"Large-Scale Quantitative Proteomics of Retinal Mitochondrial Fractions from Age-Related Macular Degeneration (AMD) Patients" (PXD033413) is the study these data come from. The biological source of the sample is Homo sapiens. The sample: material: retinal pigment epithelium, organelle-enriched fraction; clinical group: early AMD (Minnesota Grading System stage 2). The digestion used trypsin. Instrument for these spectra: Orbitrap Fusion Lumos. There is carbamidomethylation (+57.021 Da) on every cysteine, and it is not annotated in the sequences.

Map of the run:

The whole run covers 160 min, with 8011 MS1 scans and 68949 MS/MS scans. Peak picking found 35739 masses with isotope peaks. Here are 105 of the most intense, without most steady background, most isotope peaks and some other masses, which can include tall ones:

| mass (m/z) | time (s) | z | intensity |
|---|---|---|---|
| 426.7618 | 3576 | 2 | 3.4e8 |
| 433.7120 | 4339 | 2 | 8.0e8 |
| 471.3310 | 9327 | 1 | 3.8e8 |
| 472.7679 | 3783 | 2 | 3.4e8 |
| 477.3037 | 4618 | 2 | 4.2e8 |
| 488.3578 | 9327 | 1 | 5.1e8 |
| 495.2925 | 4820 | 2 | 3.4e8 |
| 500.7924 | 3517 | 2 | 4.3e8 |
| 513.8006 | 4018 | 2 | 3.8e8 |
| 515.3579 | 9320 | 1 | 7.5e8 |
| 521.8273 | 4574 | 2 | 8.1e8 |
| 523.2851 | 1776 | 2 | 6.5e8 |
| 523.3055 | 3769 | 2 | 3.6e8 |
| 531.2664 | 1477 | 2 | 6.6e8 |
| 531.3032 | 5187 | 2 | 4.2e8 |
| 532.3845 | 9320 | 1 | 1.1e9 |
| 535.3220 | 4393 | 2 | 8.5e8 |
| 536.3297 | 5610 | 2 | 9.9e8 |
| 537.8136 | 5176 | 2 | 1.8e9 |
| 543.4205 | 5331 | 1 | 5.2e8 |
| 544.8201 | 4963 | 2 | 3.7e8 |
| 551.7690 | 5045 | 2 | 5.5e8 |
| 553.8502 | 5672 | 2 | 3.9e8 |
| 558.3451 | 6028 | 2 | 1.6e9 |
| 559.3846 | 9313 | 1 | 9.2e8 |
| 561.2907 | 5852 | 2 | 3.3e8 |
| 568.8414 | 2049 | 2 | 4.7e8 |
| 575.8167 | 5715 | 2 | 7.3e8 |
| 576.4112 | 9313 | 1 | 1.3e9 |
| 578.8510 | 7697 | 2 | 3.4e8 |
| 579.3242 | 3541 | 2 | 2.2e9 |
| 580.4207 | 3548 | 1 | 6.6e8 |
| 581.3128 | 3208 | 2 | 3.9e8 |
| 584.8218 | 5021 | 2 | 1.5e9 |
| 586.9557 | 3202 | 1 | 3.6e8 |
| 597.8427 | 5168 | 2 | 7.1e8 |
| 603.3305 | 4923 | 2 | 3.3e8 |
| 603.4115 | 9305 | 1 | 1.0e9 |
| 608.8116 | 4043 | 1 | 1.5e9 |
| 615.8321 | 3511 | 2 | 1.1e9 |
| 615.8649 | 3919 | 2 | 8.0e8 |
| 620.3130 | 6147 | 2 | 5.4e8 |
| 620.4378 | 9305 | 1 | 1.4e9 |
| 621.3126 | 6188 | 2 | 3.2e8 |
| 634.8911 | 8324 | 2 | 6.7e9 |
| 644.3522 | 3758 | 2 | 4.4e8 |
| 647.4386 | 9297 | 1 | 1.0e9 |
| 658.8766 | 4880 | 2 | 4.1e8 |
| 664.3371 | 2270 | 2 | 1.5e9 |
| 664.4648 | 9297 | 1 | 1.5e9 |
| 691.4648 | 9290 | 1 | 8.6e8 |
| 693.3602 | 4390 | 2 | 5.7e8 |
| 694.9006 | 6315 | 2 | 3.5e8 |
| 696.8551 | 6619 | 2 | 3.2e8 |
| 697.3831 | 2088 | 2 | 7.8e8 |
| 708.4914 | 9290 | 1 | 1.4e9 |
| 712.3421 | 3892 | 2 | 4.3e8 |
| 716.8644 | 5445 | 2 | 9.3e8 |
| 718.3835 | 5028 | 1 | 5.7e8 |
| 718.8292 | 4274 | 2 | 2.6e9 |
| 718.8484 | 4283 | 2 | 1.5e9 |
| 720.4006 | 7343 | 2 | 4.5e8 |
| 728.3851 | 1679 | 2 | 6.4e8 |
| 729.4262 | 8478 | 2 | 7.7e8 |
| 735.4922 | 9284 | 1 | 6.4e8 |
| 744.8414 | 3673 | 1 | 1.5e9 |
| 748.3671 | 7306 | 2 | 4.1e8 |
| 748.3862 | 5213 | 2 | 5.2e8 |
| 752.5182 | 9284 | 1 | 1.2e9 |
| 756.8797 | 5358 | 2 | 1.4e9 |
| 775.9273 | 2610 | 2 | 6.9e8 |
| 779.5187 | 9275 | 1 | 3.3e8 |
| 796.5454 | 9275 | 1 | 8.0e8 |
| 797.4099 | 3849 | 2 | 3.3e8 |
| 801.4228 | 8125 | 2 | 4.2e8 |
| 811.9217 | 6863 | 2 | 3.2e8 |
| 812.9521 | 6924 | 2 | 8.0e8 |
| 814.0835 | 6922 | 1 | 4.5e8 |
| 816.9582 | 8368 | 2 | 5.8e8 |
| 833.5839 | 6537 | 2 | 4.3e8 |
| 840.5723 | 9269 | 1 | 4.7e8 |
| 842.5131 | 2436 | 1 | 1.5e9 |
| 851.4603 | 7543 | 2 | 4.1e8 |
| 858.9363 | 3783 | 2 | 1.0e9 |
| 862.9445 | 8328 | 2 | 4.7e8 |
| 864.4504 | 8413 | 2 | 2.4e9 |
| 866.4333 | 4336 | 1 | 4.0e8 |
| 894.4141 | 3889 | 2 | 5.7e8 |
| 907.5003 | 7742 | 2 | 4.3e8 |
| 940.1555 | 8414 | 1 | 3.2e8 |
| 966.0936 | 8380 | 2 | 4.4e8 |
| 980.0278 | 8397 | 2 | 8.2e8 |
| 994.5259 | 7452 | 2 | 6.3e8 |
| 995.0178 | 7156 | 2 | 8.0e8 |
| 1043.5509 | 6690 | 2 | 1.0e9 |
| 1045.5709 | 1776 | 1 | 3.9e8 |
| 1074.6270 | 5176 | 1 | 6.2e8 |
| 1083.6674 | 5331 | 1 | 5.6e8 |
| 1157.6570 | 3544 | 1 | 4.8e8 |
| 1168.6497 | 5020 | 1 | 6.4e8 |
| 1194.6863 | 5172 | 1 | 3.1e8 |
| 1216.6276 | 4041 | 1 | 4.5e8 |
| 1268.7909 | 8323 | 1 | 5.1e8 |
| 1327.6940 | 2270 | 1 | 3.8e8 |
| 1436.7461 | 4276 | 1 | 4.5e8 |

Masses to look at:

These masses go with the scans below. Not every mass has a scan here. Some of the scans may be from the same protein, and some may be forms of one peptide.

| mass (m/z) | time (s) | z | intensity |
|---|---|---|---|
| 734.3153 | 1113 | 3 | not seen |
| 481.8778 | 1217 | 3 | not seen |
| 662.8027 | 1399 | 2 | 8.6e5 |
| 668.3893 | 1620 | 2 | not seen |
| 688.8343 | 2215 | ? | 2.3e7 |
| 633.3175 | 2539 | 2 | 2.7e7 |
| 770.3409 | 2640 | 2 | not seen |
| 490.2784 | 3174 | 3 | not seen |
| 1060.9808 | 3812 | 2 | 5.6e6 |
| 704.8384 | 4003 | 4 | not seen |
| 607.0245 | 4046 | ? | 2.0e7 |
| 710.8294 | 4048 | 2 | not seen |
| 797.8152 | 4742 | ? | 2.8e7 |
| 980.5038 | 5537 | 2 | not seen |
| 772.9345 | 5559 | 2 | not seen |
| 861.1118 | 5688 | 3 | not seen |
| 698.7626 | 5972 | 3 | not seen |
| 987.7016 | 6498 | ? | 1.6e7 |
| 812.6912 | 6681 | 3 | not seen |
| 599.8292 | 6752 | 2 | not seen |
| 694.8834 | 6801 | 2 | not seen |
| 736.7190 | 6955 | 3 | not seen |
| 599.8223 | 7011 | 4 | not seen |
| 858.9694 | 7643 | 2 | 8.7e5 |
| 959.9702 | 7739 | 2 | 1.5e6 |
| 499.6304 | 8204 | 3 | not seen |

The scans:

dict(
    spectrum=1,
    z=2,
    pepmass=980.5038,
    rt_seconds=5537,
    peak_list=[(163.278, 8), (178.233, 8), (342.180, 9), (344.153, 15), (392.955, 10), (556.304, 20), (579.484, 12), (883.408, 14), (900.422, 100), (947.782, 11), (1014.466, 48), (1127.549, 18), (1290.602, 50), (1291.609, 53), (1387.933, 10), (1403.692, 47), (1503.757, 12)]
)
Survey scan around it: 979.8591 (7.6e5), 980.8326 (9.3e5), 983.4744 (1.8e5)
Annotated peaks: -
Possible identities: none found

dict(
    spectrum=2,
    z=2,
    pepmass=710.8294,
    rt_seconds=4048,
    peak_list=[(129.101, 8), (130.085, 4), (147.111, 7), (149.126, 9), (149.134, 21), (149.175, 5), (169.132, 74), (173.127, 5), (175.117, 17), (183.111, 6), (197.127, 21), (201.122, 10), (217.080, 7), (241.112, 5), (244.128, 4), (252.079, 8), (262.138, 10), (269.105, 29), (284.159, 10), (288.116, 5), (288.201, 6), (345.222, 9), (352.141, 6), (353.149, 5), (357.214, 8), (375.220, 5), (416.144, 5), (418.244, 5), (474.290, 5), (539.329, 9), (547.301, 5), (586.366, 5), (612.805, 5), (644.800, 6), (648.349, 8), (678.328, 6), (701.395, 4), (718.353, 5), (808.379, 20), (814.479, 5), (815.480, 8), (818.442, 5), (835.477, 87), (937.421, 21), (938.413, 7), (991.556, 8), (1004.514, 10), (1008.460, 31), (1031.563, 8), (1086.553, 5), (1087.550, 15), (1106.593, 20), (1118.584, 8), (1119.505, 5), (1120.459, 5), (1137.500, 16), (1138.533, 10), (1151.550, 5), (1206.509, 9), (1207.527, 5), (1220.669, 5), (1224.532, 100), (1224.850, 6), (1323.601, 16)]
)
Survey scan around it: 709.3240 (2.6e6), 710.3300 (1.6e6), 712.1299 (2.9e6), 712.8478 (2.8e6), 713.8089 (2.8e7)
Annotated peaks:
y11 1224.532
a2 169.132
y9 1008.460
b2 197.127
y8 937.421
y7 808.379
y1 175.117
y12 1323.601
y10 1137.500
b3 284.159
y3 345.222
y6 648.349
int(SE) 217.080
y2 288.201
int(SEA) 288.116
y5 547.301
Possible identities:
  PVSEAECTAMGLR: confident, 99%

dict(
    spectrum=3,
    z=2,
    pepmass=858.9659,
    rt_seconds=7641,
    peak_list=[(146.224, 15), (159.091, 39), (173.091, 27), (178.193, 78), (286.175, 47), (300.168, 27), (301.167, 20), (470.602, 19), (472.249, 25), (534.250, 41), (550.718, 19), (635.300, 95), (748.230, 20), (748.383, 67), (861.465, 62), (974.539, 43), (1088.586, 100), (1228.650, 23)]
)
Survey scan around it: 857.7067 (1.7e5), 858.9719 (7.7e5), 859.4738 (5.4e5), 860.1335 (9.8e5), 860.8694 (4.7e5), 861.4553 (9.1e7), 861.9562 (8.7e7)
Annotated peaks:
y6 635.300
y7 748.383
y8 861.465
b3 286.175
y9 974.539
y5 534.250
immonium W 159.091
int(LW) 300.168
b2 173.091
b4 472.249
y11-NH3 1228.650
Possible identities:
  TALWRN[Deamidated]LLITADNSK: probable, 90%

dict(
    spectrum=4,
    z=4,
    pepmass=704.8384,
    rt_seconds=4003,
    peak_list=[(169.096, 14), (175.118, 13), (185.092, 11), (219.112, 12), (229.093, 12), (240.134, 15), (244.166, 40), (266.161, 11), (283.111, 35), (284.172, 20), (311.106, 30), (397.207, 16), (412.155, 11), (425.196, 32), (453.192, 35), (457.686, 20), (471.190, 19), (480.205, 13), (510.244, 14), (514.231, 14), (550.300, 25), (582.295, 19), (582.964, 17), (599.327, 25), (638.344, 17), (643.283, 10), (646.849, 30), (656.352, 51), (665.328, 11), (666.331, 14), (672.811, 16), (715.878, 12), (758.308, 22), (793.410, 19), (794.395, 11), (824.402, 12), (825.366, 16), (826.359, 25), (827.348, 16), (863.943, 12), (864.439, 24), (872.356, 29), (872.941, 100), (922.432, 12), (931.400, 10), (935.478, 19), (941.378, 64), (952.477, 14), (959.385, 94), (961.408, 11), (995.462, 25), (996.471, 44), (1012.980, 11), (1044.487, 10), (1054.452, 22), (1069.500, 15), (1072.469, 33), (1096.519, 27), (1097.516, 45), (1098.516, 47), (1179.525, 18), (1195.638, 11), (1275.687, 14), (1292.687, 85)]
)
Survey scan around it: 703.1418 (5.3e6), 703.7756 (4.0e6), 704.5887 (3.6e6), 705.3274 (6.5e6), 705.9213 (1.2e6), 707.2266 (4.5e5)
Annotated peaks:
y16²⁺ 872.941
b9 959.385
y12 1292.687
b9-H2O 941.378
y6 656.352
int(PSMH) 453.192
b10 1072.469
y12²⁺ 646.849
b8 872.356
y5 599.327
y8 864.439
b10-H2O 1054.452
b7 758.308
y2 284.172
b9-H2O²⁺ 471.190
y7 793.410
y9 935.478
y16³⁺ 582.295
y7²⁺ 397.207
int(PA) 169.096
int(AF) 219.112
y16-H2O²⁺ 863.943
y2-H2O 266.161
int(PS) 185.092
y11 1195.638
b6 643.283
Possible identities:
  LGDHGYDNSLPSMHPFLAAHGPAFHK: confident, 99%

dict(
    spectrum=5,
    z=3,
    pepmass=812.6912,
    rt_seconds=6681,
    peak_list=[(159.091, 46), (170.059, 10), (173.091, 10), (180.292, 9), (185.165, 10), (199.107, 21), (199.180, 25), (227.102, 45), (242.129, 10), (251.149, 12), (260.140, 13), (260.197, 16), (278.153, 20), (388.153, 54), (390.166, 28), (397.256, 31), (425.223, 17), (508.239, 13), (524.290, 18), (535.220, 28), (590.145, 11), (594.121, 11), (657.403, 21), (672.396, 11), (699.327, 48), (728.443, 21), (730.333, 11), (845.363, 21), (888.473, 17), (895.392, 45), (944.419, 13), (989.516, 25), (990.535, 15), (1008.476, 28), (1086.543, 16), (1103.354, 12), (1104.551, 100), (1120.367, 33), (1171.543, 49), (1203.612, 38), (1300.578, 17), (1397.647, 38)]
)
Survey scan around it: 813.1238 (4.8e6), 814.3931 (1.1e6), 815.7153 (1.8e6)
Annotated peaks:
y9 1104.551
immonium W 159.091
y10 1203.612
b9 1120.367
y3 397.256
y8 989.516
y6 728.443
y5 657.403
y7 888.473
y2 260.197
y9-H2O 1086.543
y16-H2O²⁺ 944.419
a2 260.140
b9-NH3 1103.354
Possible identities:
  WTDQDDDEDLVDTCAFLHIK: probable, 90%
Probable second peptide in the scan: ILPEYLSNWTMEK (2+, m/z 812.41): y4 508.239, y7 895.392, y8 1008.476, y9 1171.543, y10 1300.578

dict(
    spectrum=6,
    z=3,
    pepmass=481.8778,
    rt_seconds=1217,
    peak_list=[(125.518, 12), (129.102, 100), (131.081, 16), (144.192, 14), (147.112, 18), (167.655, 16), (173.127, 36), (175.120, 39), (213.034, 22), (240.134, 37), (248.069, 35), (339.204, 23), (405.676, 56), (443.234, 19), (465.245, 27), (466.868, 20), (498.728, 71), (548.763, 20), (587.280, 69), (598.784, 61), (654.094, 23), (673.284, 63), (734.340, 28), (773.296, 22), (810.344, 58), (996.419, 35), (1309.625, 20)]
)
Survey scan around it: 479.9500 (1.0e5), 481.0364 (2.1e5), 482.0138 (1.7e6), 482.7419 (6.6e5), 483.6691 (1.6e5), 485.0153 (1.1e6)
Annotated peaks:
y8²⁺ 498.728
y5 673.284
y10²⁺ 598.784
y6 810.344
y6²⁺ 405.676
y1 175.120
b2 248.069
Possible identities:
  SCTVSVHCSNHR: probable, 90%

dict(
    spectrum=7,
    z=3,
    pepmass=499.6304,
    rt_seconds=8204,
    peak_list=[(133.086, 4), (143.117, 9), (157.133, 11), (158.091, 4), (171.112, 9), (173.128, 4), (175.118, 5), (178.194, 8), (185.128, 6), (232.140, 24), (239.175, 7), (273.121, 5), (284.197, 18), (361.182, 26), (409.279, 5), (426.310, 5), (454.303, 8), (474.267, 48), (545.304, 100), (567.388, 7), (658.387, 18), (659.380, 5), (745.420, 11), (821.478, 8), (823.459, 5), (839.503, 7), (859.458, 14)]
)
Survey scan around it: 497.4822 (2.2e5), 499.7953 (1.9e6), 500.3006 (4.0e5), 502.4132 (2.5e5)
Annotated peaks:
y5 545.304
y4 474.267
y3 361.182
y2 232.140
y6 658.387
b3 284.197
y8 859.458
int(LA-CO) 157.133
y7 745.420
a2 143.117
b2 171.112
b9-H2O 821.478
b5 454.303
b6 567.388
b9 839.503
int(LA) 185.128
y1 175.118
a5 426.310
int(ANS) 273.121
y1-NH3 158.091
Possible identities:
  LGLLGLANSLAIEGR: confident, 99%

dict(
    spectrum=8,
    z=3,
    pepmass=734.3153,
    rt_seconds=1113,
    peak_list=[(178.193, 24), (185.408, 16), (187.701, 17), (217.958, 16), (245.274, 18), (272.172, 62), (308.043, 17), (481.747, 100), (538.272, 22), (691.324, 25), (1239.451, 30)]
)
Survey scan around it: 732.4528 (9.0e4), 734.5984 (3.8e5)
Annotated peaks:
y8²⁺ 481.747
y2 272.172
b11 1239.451
int(PGNRHE) 691.324
y4 538.272
Possible identities:
  DNQHQDEAEGDPGNRHEPR: possible, 60%
  anything else: possible, 40%

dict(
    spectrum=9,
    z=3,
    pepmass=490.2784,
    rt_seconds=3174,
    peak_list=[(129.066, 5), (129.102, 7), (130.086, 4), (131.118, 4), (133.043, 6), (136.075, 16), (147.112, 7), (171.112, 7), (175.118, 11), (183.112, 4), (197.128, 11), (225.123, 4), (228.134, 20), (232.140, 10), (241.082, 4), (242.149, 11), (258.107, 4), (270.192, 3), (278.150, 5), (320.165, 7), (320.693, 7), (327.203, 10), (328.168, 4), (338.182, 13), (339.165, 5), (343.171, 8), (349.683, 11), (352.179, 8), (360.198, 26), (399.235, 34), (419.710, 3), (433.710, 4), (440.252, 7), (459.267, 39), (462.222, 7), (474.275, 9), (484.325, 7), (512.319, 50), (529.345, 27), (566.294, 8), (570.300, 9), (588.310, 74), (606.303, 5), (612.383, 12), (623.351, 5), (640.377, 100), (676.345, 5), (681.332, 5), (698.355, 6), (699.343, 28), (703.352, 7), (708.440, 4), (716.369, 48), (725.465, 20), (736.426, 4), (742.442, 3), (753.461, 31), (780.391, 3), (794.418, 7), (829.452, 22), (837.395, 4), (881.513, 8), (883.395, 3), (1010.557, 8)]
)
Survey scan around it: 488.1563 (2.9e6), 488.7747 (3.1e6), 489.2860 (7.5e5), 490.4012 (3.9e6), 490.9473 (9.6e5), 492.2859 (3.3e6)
Annotated peaks:
b5 640.377
y5 588.310
b4 512.319
y6 716.369
y4 459.267
b3 399.235
b6 753.461
y6-NH3 699.343
y3 360.198
y7 829.452
int(VQ) 228.134
a6 725.465
a5 612.383
y1 175.118
y6-H2O²⁺ 349.683
int(LQ) 242.149
y2 232.140
y5-H2O 570.300
b7 881.513
y3-NH3 343.171
b8 1010.557
a4 484.325
b5²⁺ 320.693
y6-H2O 698.355
b5-NH3 623.351
int(QE) 258.107
b2 270.192
Possible identities:
  RLELQLQEVQGR: confident, 99%

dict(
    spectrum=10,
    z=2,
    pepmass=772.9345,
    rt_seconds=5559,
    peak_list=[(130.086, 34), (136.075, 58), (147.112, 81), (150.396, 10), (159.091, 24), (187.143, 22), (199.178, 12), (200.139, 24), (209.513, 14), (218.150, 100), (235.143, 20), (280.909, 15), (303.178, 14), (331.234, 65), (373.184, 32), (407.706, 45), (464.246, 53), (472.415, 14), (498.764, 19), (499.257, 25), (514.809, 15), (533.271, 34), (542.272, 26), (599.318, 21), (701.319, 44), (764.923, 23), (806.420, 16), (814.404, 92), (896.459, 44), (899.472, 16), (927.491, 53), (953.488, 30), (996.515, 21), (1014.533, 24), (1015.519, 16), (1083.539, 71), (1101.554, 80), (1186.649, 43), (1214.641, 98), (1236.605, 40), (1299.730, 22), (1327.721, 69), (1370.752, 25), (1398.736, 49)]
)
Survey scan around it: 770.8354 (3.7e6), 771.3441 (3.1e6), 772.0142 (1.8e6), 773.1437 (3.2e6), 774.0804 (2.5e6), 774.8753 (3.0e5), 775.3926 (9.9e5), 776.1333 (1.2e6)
Annotated peaks:
y2 218.150
b11 1214.641
b7 814.404
y1 147.112
b10 1101.554
b10-H2O 1083.539
b12 1327.721
y3 331.234
b8²⁺ 464.246
b8 927.491
b7²⁺ 407.706
b6 701.319
a11 1186.649
y1-NH3 130.086
b3 373.184
b10-H2O²⁺ 542.272
b9-NH3²⁺ 499.257
y13-H2O 1370.752
b9 1014.533
y2-H2O 200.139
a12 1299.730
b11-NH3²⁺ 599.318
b9-H2O 996.515
b9-H2O²⁺ 498.764
Possible identities:
  RTDEQALLSSILAK: confident, 99%

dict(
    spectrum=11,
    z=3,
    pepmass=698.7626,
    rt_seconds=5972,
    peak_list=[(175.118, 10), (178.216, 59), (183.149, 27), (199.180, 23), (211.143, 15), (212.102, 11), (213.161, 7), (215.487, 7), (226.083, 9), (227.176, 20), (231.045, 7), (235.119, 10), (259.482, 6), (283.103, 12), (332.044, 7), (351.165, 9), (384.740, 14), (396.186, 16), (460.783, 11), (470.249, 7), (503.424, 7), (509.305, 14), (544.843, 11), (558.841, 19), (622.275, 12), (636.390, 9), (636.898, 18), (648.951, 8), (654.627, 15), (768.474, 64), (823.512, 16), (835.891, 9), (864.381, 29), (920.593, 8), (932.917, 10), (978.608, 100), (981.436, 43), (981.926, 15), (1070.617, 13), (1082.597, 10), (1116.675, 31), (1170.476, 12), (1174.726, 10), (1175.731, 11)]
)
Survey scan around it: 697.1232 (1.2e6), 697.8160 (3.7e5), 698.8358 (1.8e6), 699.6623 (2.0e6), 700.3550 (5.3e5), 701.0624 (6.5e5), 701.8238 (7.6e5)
Annotated peaks:
y9 978.608
y7 768.474
b10 1116.675
b10²⁺ 558.841
b7 823.512
y7²⁺ 384.740
b9²⁺ 509.305
b8²⁺ 460.783
y11 13C 1175.731
y1 175.118
y11 1174.726
y12²⁺ 636.390
Possible identities:
  IKENKPLPPVPIPNLVGIR: probable, 90%

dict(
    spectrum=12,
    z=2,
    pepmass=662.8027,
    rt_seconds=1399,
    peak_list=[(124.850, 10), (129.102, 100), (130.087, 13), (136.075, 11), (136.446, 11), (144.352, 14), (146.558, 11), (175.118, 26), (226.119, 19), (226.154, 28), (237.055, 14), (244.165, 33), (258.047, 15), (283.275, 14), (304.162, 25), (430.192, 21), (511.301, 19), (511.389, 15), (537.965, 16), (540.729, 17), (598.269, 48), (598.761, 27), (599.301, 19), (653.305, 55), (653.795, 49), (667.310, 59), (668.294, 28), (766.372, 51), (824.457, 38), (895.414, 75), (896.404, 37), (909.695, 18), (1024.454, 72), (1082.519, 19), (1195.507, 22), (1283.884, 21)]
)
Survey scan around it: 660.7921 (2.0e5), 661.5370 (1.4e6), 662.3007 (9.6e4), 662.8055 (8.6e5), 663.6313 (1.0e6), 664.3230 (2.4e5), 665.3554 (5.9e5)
Annotated peaks:
y7 895.414
y8 1024.454
y5 667.310
y6 766.372
prec-H2O²⁺ 653.795
y1 175.118
y2 304.162
b4 430.192
immonium Y 136.075
Possible identities:
  GDKEEVAYEER: confident, 99%

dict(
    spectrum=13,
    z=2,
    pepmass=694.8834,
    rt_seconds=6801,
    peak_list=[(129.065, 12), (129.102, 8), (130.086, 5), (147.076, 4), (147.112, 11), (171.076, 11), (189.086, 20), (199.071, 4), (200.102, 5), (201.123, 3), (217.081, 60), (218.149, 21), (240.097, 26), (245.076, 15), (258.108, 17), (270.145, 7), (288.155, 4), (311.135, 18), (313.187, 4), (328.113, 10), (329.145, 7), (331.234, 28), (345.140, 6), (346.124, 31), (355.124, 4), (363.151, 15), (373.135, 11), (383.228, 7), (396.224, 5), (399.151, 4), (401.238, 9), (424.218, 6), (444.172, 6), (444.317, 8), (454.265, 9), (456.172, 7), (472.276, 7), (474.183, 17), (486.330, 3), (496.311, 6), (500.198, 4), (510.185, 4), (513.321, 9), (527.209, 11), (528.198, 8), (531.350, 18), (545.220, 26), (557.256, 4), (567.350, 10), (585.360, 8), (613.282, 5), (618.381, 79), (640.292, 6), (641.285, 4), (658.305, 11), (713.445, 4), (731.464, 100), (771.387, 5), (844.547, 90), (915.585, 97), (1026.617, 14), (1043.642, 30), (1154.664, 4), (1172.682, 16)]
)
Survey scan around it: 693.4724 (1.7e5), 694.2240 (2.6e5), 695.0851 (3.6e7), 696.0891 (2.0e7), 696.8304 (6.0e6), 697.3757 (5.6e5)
Relative to scan 10, this peptide measures about 156.10 Da lighter. Shared peaks include that scan's y1, y2 and y3. Moved by the same mass: scan 10's b3 to 217.081 (b2 here), b6 to 545.220 (b5 here), b7 to 658.305 (b6 here), b8 to 771.387 (b7 here).
Annotated peaks:
y7 731.464
y9 915.585
y8 844.547
y6 618.381
b2 217.081
b3 346.124
y10 1043.642
y3 331.234
int(EQ-H2O) 240.097
b5 545.220
y2 218.149
a2 189.086
int(EQA-H2O) 311.135
y5 531.350
b4 474.183
int(EQ) 258.108
y11 1172.682
int(DE) 245.076
y10-NH3 1026.617
y1 147.112
int(DEQ) 373.135
b5-H2O 527.209
b6 658.305
b3-H2O 328.113
int(LLSS) 401.238
y10-H2O²⁺ 513.321
y1-H2O 129.102
b5-NH3 528.198
y4 444.317
b4-H2O 456.172
int(LSS-H2O) 270.145
int(EQA) 329.145
int(DEQA) 444.172
b6-H2O 640.292
y1-NH3 130.086
int(QA) 200.102
b7 771.387
int(QAL) 313.187
int(LSS) 288.155
b2-H2O 199.071
int(DEQ-H2O) 355.124
y2-NH3 201.123
Possible identities:
  TDEQALLSSILAK: confident, 99%

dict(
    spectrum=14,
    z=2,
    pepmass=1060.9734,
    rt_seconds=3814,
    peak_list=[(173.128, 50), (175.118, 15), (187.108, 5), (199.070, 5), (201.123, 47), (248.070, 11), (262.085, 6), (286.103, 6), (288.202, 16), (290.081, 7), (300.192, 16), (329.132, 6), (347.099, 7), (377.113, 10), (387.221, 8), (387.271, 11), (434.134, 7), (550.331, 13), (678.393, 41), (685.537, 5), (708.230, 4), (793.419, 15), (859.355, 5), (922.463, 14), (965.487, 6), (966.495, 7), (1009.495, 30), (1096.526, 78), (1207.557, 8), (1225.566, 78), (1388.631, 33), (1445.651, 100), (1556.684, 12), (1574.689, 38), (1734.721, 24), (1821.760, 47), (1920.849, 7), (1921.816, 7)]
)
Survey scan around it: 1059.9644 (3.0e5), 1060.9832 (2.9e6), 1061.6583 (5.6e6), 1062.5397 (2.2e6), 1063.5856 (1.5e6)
Annotated peaks:
y12 1445.651
y9 1096.526
y10 1225.566
a2 173.128
b2 201.123
y15 1821.760
y5 678.393
y13 1574.689
y11 1388.631
y8 1009.495
y14 1734.721
y2 288.202
b3 300.192
y1 175.118
y6 793.419
y7 922.463
y4 550.331
y13-H2O 1556.684
y3 387.271
int(SC) 248.070
int(SCE) 377.113
y10-H2O 1207.557
b4 387.221
int(CE) 290.081
int(SCEG) 434.134
int(CEG) 347.099
int(CE-CO) 262.085
y14-NH3²⁺ 859.355
int(VS) 187.108
Possible identities:
  TVVSCEGYESSEDQYVLR: confident, 99%

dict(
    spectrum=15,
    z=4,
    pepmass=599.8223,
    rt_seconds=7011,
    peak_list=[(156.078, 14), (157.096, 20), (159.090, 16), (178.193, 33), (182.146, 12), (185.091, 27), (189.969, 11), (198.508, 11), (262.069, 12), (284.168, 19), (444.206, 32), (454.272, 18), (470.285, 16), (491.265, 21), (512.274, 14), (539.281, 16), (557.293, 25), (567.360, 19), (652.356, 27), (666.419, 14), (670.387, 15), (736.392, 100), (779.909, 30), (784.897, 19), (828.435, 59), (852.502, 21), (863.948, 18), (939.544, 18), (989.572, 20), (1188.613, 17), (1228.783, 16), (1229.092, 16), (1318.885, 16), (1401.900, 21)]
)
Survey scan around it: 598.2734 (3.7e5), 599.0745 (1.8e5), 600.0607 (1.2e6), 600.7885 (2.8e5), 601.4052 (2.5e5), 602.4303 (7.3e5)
Annotated peaks:
y13²⁺ 736.392
y15²⁺ 828.435
b4 444.206
y14²⁺ 779.909
y11²⁺ 652.356
int(PS) 185.091
b5 557.293
y13³⁺ 491.265
y7 852.502
int(PS-CO) 157.096
y8 989.572
y5 567.360
y2 284.168
y16²⁺ 863.948
y4 454.272
immonium W 159.090
b5-H2O 539.281
b6 670.387
y6 666.419
Possible identities:
  NTLDLIAPSPADAQHWVLGLHK: confident, 99%

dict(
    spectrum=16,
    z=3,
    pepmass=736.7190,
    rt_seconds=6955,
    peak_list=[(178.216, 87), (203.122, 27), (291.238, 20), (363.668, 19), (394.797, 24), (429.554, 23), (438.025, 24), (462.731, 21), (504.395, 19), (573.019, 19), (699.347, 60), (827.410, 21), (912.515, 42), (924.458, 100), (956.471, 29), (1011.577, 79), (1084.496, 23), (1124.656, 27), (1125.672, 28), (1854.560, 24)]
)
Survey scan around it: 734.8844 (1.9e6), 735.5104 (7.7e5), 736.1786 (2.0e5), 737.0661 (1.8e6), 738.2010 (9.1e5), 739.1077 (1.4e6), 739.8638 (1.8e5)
Annotated peaks:
y9 924.458
b10 1011.577
y6 699.347
b9 912.515
b11 1124.656
y10 1084.496
y9²⁺ 462.731
y8 827.410
Possible identities:
  KGTVLLADNVICPGAPDFLAH: probable, 90%

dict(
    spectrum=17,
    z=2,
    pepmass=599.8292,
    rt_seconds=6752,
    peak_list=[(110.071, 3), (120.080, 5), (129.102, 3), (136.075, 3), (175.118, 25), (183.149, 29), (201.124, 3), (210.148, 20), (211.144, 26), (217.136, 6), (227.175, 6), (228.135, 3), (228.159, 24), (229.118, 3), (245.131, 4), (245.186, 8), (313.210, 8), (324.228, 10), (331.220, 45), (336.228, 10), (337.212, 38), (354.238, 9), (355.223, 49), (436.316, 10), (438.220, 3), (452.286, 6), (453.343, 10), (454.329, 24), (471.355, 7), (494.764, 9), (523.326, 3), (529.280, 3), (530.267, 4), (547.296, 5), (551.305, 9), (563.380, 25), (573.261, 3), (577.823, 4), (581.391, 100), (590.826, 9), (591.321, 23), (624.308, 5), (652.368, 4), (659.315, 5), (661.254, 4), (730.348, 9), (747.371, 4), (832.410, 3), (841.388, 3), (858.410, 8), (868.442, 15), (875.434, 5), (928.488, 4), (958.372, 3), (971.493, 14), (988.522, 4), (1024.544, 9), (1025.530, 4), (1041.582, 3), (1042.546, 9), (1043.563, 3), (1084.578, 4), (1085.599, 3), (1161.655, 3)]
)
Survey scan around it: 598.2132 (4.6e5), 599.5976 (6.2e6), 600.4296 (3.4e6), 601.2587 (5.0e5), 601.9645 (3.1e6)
Annotated peaks:
y2 331.220
a2 183.149
b2 211.144
y1 175.118
prec-NH3²⁺ 591.321
b8 868.442
y8-NH3 971.493
b3 324.228
y6-NH3 730.348
b9 1024.544
y9²⁺ 551.305
y8²⁺ 494.764
prec-H2O²⁺ 590.826
y7-NH3 858.410
y2-H2O 313.210
int(LL) 227.175
b4 452.286
y7 875.434
y4 547.296
y5-NH3 659.315
b6 652.368
y8 988.522
y6 747.371
y9-NH3 1084.578
y4-NH3 530.267
b5 523.326
y7²⁺ 438.220
y4-H2O 529.280
Possible identities:
  PLLQAETDRR: confident, 99%

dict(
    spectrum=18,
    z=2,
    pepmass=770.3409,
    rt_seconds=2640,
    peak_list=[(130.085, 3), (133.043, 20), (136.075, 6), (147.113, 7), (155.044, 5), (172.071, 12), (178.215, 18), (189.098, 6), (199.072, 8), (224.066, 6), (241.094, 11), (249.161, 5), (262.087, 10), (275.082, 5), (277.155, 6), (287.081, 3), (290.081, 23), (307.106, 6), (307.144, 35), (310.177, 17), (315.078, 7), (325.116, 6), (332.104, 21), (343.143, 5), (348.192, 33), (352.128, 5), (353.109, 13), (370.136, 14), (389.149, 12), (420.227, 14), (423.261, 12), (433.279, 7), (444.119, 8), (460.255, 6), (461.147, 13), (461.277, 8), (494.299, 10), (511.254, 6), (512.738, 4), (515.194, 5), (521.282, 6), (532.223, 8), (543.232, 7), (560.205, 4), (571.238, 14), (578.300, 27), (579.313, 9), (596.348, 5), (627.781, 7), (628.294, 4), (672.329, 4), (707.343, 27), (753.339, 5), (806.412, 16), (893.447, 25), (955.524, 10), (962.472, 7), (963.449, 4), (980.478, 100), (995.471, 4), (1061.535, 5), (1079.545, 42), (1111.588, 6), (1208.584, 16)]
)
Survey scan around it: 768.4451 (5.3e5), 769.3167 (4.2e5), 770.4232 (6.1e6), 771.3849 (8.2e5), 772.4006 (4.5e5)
Annotated peaks:
y9 980.478
y10 1079.545
y2 307.144
y5 578.300
y6 707.343
y8 893.447
int(CE) 290.081
b3 332.104
immonium C(cam) 133.043
y11 1208.584
y7 806.412
y3 420.227
b4 461.147
b2 172.071
int(CEV) 389.149
int(CE-CO) 262.087
b4-NH3 444.119
b3-NH3 315.078
y9-H2O 962.472
y1 147.113
y4 521.282
y10-H2O 1061.535
b2-NH3 155.044
int(NC) 275.082
y9-NH3 963.449
y1-NH3 130.085
Possible identities:
  GNCEVSSVEGTLCK: confident, 99%

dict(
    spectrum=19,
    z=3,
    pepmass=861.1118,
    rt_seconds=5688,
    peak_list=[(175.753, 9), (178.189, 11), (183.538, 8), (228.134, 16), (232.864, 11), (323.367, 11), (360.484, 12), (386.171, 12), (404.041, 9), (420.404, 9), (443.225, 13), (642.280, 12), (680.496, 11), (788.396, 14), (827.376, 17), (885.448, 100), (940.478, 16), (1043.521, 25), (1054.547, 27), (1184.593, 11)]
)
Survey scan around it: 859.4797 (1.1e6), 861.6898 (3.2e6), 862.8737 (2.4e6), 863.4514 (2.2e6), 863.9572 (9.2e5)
Annotated peaks:
y9 885.448
y20-H2O²⁺ 1054.547
y11 1043.521
b2 228.134
y8 788.396
y9²⁺ 443.225
Possible identities:
  VQDLEN[Deamidated]QLRITQVSAPPAGSMTPK: possible, 40%
  VQDLENQLRITQ[Deamidated]VSAPPAGSMTPK: unlikely, 10%
  VQDLENQ[Deamidated]LRITQVSAPPAGSMTPK: unlikely, 10%
  anything else: possible, 40%

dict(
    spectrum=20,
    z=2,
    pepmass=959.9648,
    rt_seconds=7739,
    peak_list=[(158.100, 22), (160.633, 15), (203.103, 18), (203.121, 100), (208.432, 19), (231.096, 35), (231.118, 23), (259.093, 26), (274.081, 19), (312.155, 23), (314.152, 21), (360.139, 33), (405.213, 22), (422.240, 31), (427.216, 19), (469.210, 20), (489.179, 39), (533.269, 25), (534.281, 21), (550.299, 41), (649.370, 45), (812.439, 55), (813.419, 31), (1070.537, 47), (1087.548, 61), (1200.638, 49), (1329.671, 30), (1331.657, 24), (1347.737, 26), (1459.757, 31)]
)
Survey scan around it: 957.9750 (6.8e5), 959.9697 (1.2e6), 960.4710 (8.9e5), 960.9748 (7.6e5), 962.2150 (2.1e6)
Annotated peaks:
a2 203.121
y8 1087.548
y6 812.439
y9 1200.638
y8-NH3 1070.537
y5 649.370
y4 550.299
int(TE) 231.096
int(TEE) 360.139
y3 422.240
y10 1329.671
int(EE) 259.093
y4-NH3 533.269
b2 231.118
y3-NH3 405.213
b3-H2O 314.152
int(TE-CO) 203.103
Possible identities:
  MVTEEEIQFYVQQFK: confident, 99%

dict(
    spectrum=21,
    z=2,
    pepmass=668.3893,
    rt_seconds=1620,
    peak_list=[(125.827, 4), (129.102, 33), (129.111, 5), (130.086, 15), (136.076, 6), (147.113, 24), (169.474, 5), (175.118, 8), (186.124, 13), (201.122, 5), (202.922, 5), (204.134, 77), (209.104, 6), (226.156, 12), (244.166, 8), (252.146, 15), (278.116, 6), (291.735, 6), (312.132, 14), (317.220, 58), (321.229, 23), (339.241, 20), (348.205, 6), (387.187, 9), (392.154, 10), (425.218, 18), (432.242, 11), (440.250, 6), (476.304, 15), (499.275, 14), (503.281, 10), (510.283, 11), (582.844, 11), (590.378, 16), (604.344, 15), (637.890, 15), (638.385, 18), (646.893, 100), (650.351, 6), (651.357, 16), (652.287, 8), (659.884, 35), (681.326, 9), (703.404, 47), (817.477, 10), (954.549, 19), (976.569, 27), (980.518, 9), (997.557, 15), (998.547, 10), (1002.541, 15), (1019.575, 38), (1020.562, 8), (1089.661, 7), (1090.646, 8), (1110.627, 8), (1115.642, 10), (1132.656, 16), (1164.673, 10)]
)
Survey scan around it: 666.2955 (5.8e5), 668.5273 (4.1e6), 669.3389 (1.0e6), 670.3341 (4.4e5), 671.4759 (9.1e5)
Annotated peaks:
y2 204.134
y3 317.220
y7 703.404
b9 1019.575
prec-NH3²⁺ 659.884
y1-H2O 129.102
y1 147.113
b3-H2O 321.229
b3 339.241
b10 1132.656
y1-NH3 130.086
b4 476.304
y9 997.557
b9-NH3 1002.541
y11²⁺ 604.344
y9²⁺ 499.275
y2-H2O 186.124
b2 226.156
y4 432.242
b9²⁺ 510.283
b10-NH3 1115.642
y5 503.281
int(SLAD) 387.187
y9-NH3 980.518
y10 1110.627
int(PIH) 348.205
int(SL) 201.122
Possible identities:
  KPIHR[Deamidated]SLADIGK: probable, 90%

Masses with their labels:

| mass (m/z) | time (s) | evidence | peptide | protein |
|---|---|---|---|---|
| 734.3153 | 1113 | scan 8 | DNQHQDEAEGDPGNRHEPR (uncertain) | GOLIM4, if the peptide is right |
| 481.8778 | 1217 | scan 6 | SCTVSVHCSNHR | WDR59 |
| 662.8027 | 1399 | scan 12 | GDKEEVAYEER | HEBP1 |
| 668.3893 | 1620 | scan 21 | KPIHR[Deamidated]SLADIGK | SLC4A5 |
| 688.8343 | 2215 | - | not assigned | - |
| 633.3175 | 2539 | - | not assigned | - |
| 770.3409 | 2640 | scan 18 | GNCEVSSVEGTLCK | CD302 (or a close relative) |
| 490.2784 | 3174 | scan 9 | RLELQLQEVQGR | MYH14 |
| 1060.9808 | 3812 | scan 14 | TVVSCEGYESSEDQYVLR | SARAF |
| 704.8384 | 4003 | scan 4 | LGDHGYDNSLPSMHPFLAAHGPAFHK | ENPP4 |
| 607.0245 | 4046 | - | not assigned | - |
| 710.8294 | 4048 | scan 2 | PVSEAECTAMGLR | MTARC1 (or a close relative) |
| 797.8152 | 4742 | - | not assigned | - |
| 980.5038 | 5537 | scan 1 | not assigned | - |
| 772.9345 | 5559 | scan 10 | RTDEQALLSSILAK | LAMTOR1 |
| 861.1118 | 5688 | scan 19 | VQDLEN[Deamidated]QLRITQVSAPPAGSMTPK (only a guess) | GULP1, if the peptide is right |
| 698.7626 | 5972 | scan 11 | IKENKPLPPVPIPNLVGIR | MAN1A2 |
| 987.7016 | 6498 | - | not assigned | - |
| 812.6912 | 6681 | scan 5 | WTDQDDDEDLVDTCAFLHIK | CD302 (or a close relative) |
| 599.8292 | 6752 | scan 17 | PLLQAETDRR | NDUFA13 |
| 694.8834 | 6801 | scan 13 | TDEQALLSSILAK | LAMTOR1 |
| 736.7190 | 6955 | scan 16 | KGTVLLADNVICPGAPDFLAH | COMT |
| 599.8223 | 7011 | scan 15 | NTLDLIAPSPADAQHWVLGLHK | PLCD1 |
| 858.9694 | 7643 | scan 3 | TALWRN[Deamidated]LLITADNSK | SLC4A10 |
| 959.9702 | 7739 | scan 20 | MVTEEEIQFYVQQFK | EPHX2 |
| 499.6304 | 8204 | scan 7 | LGLLGLANSLAIEGR | HSD17B4 |

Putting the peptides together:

- Scans 5 and 18: 2 peptides of CD302 antigen (CD302, Q8IX05). These scans cover residues 115-134 and 141-154 of its 232 residues. Each could also come from a close relative.
- Scans 10 and 13: 2 peptides of Ragulator complex protein LAMTOR1 (LAMTOR1, Q6IAA8). These scans cover residues 47-60 of its 161 residues.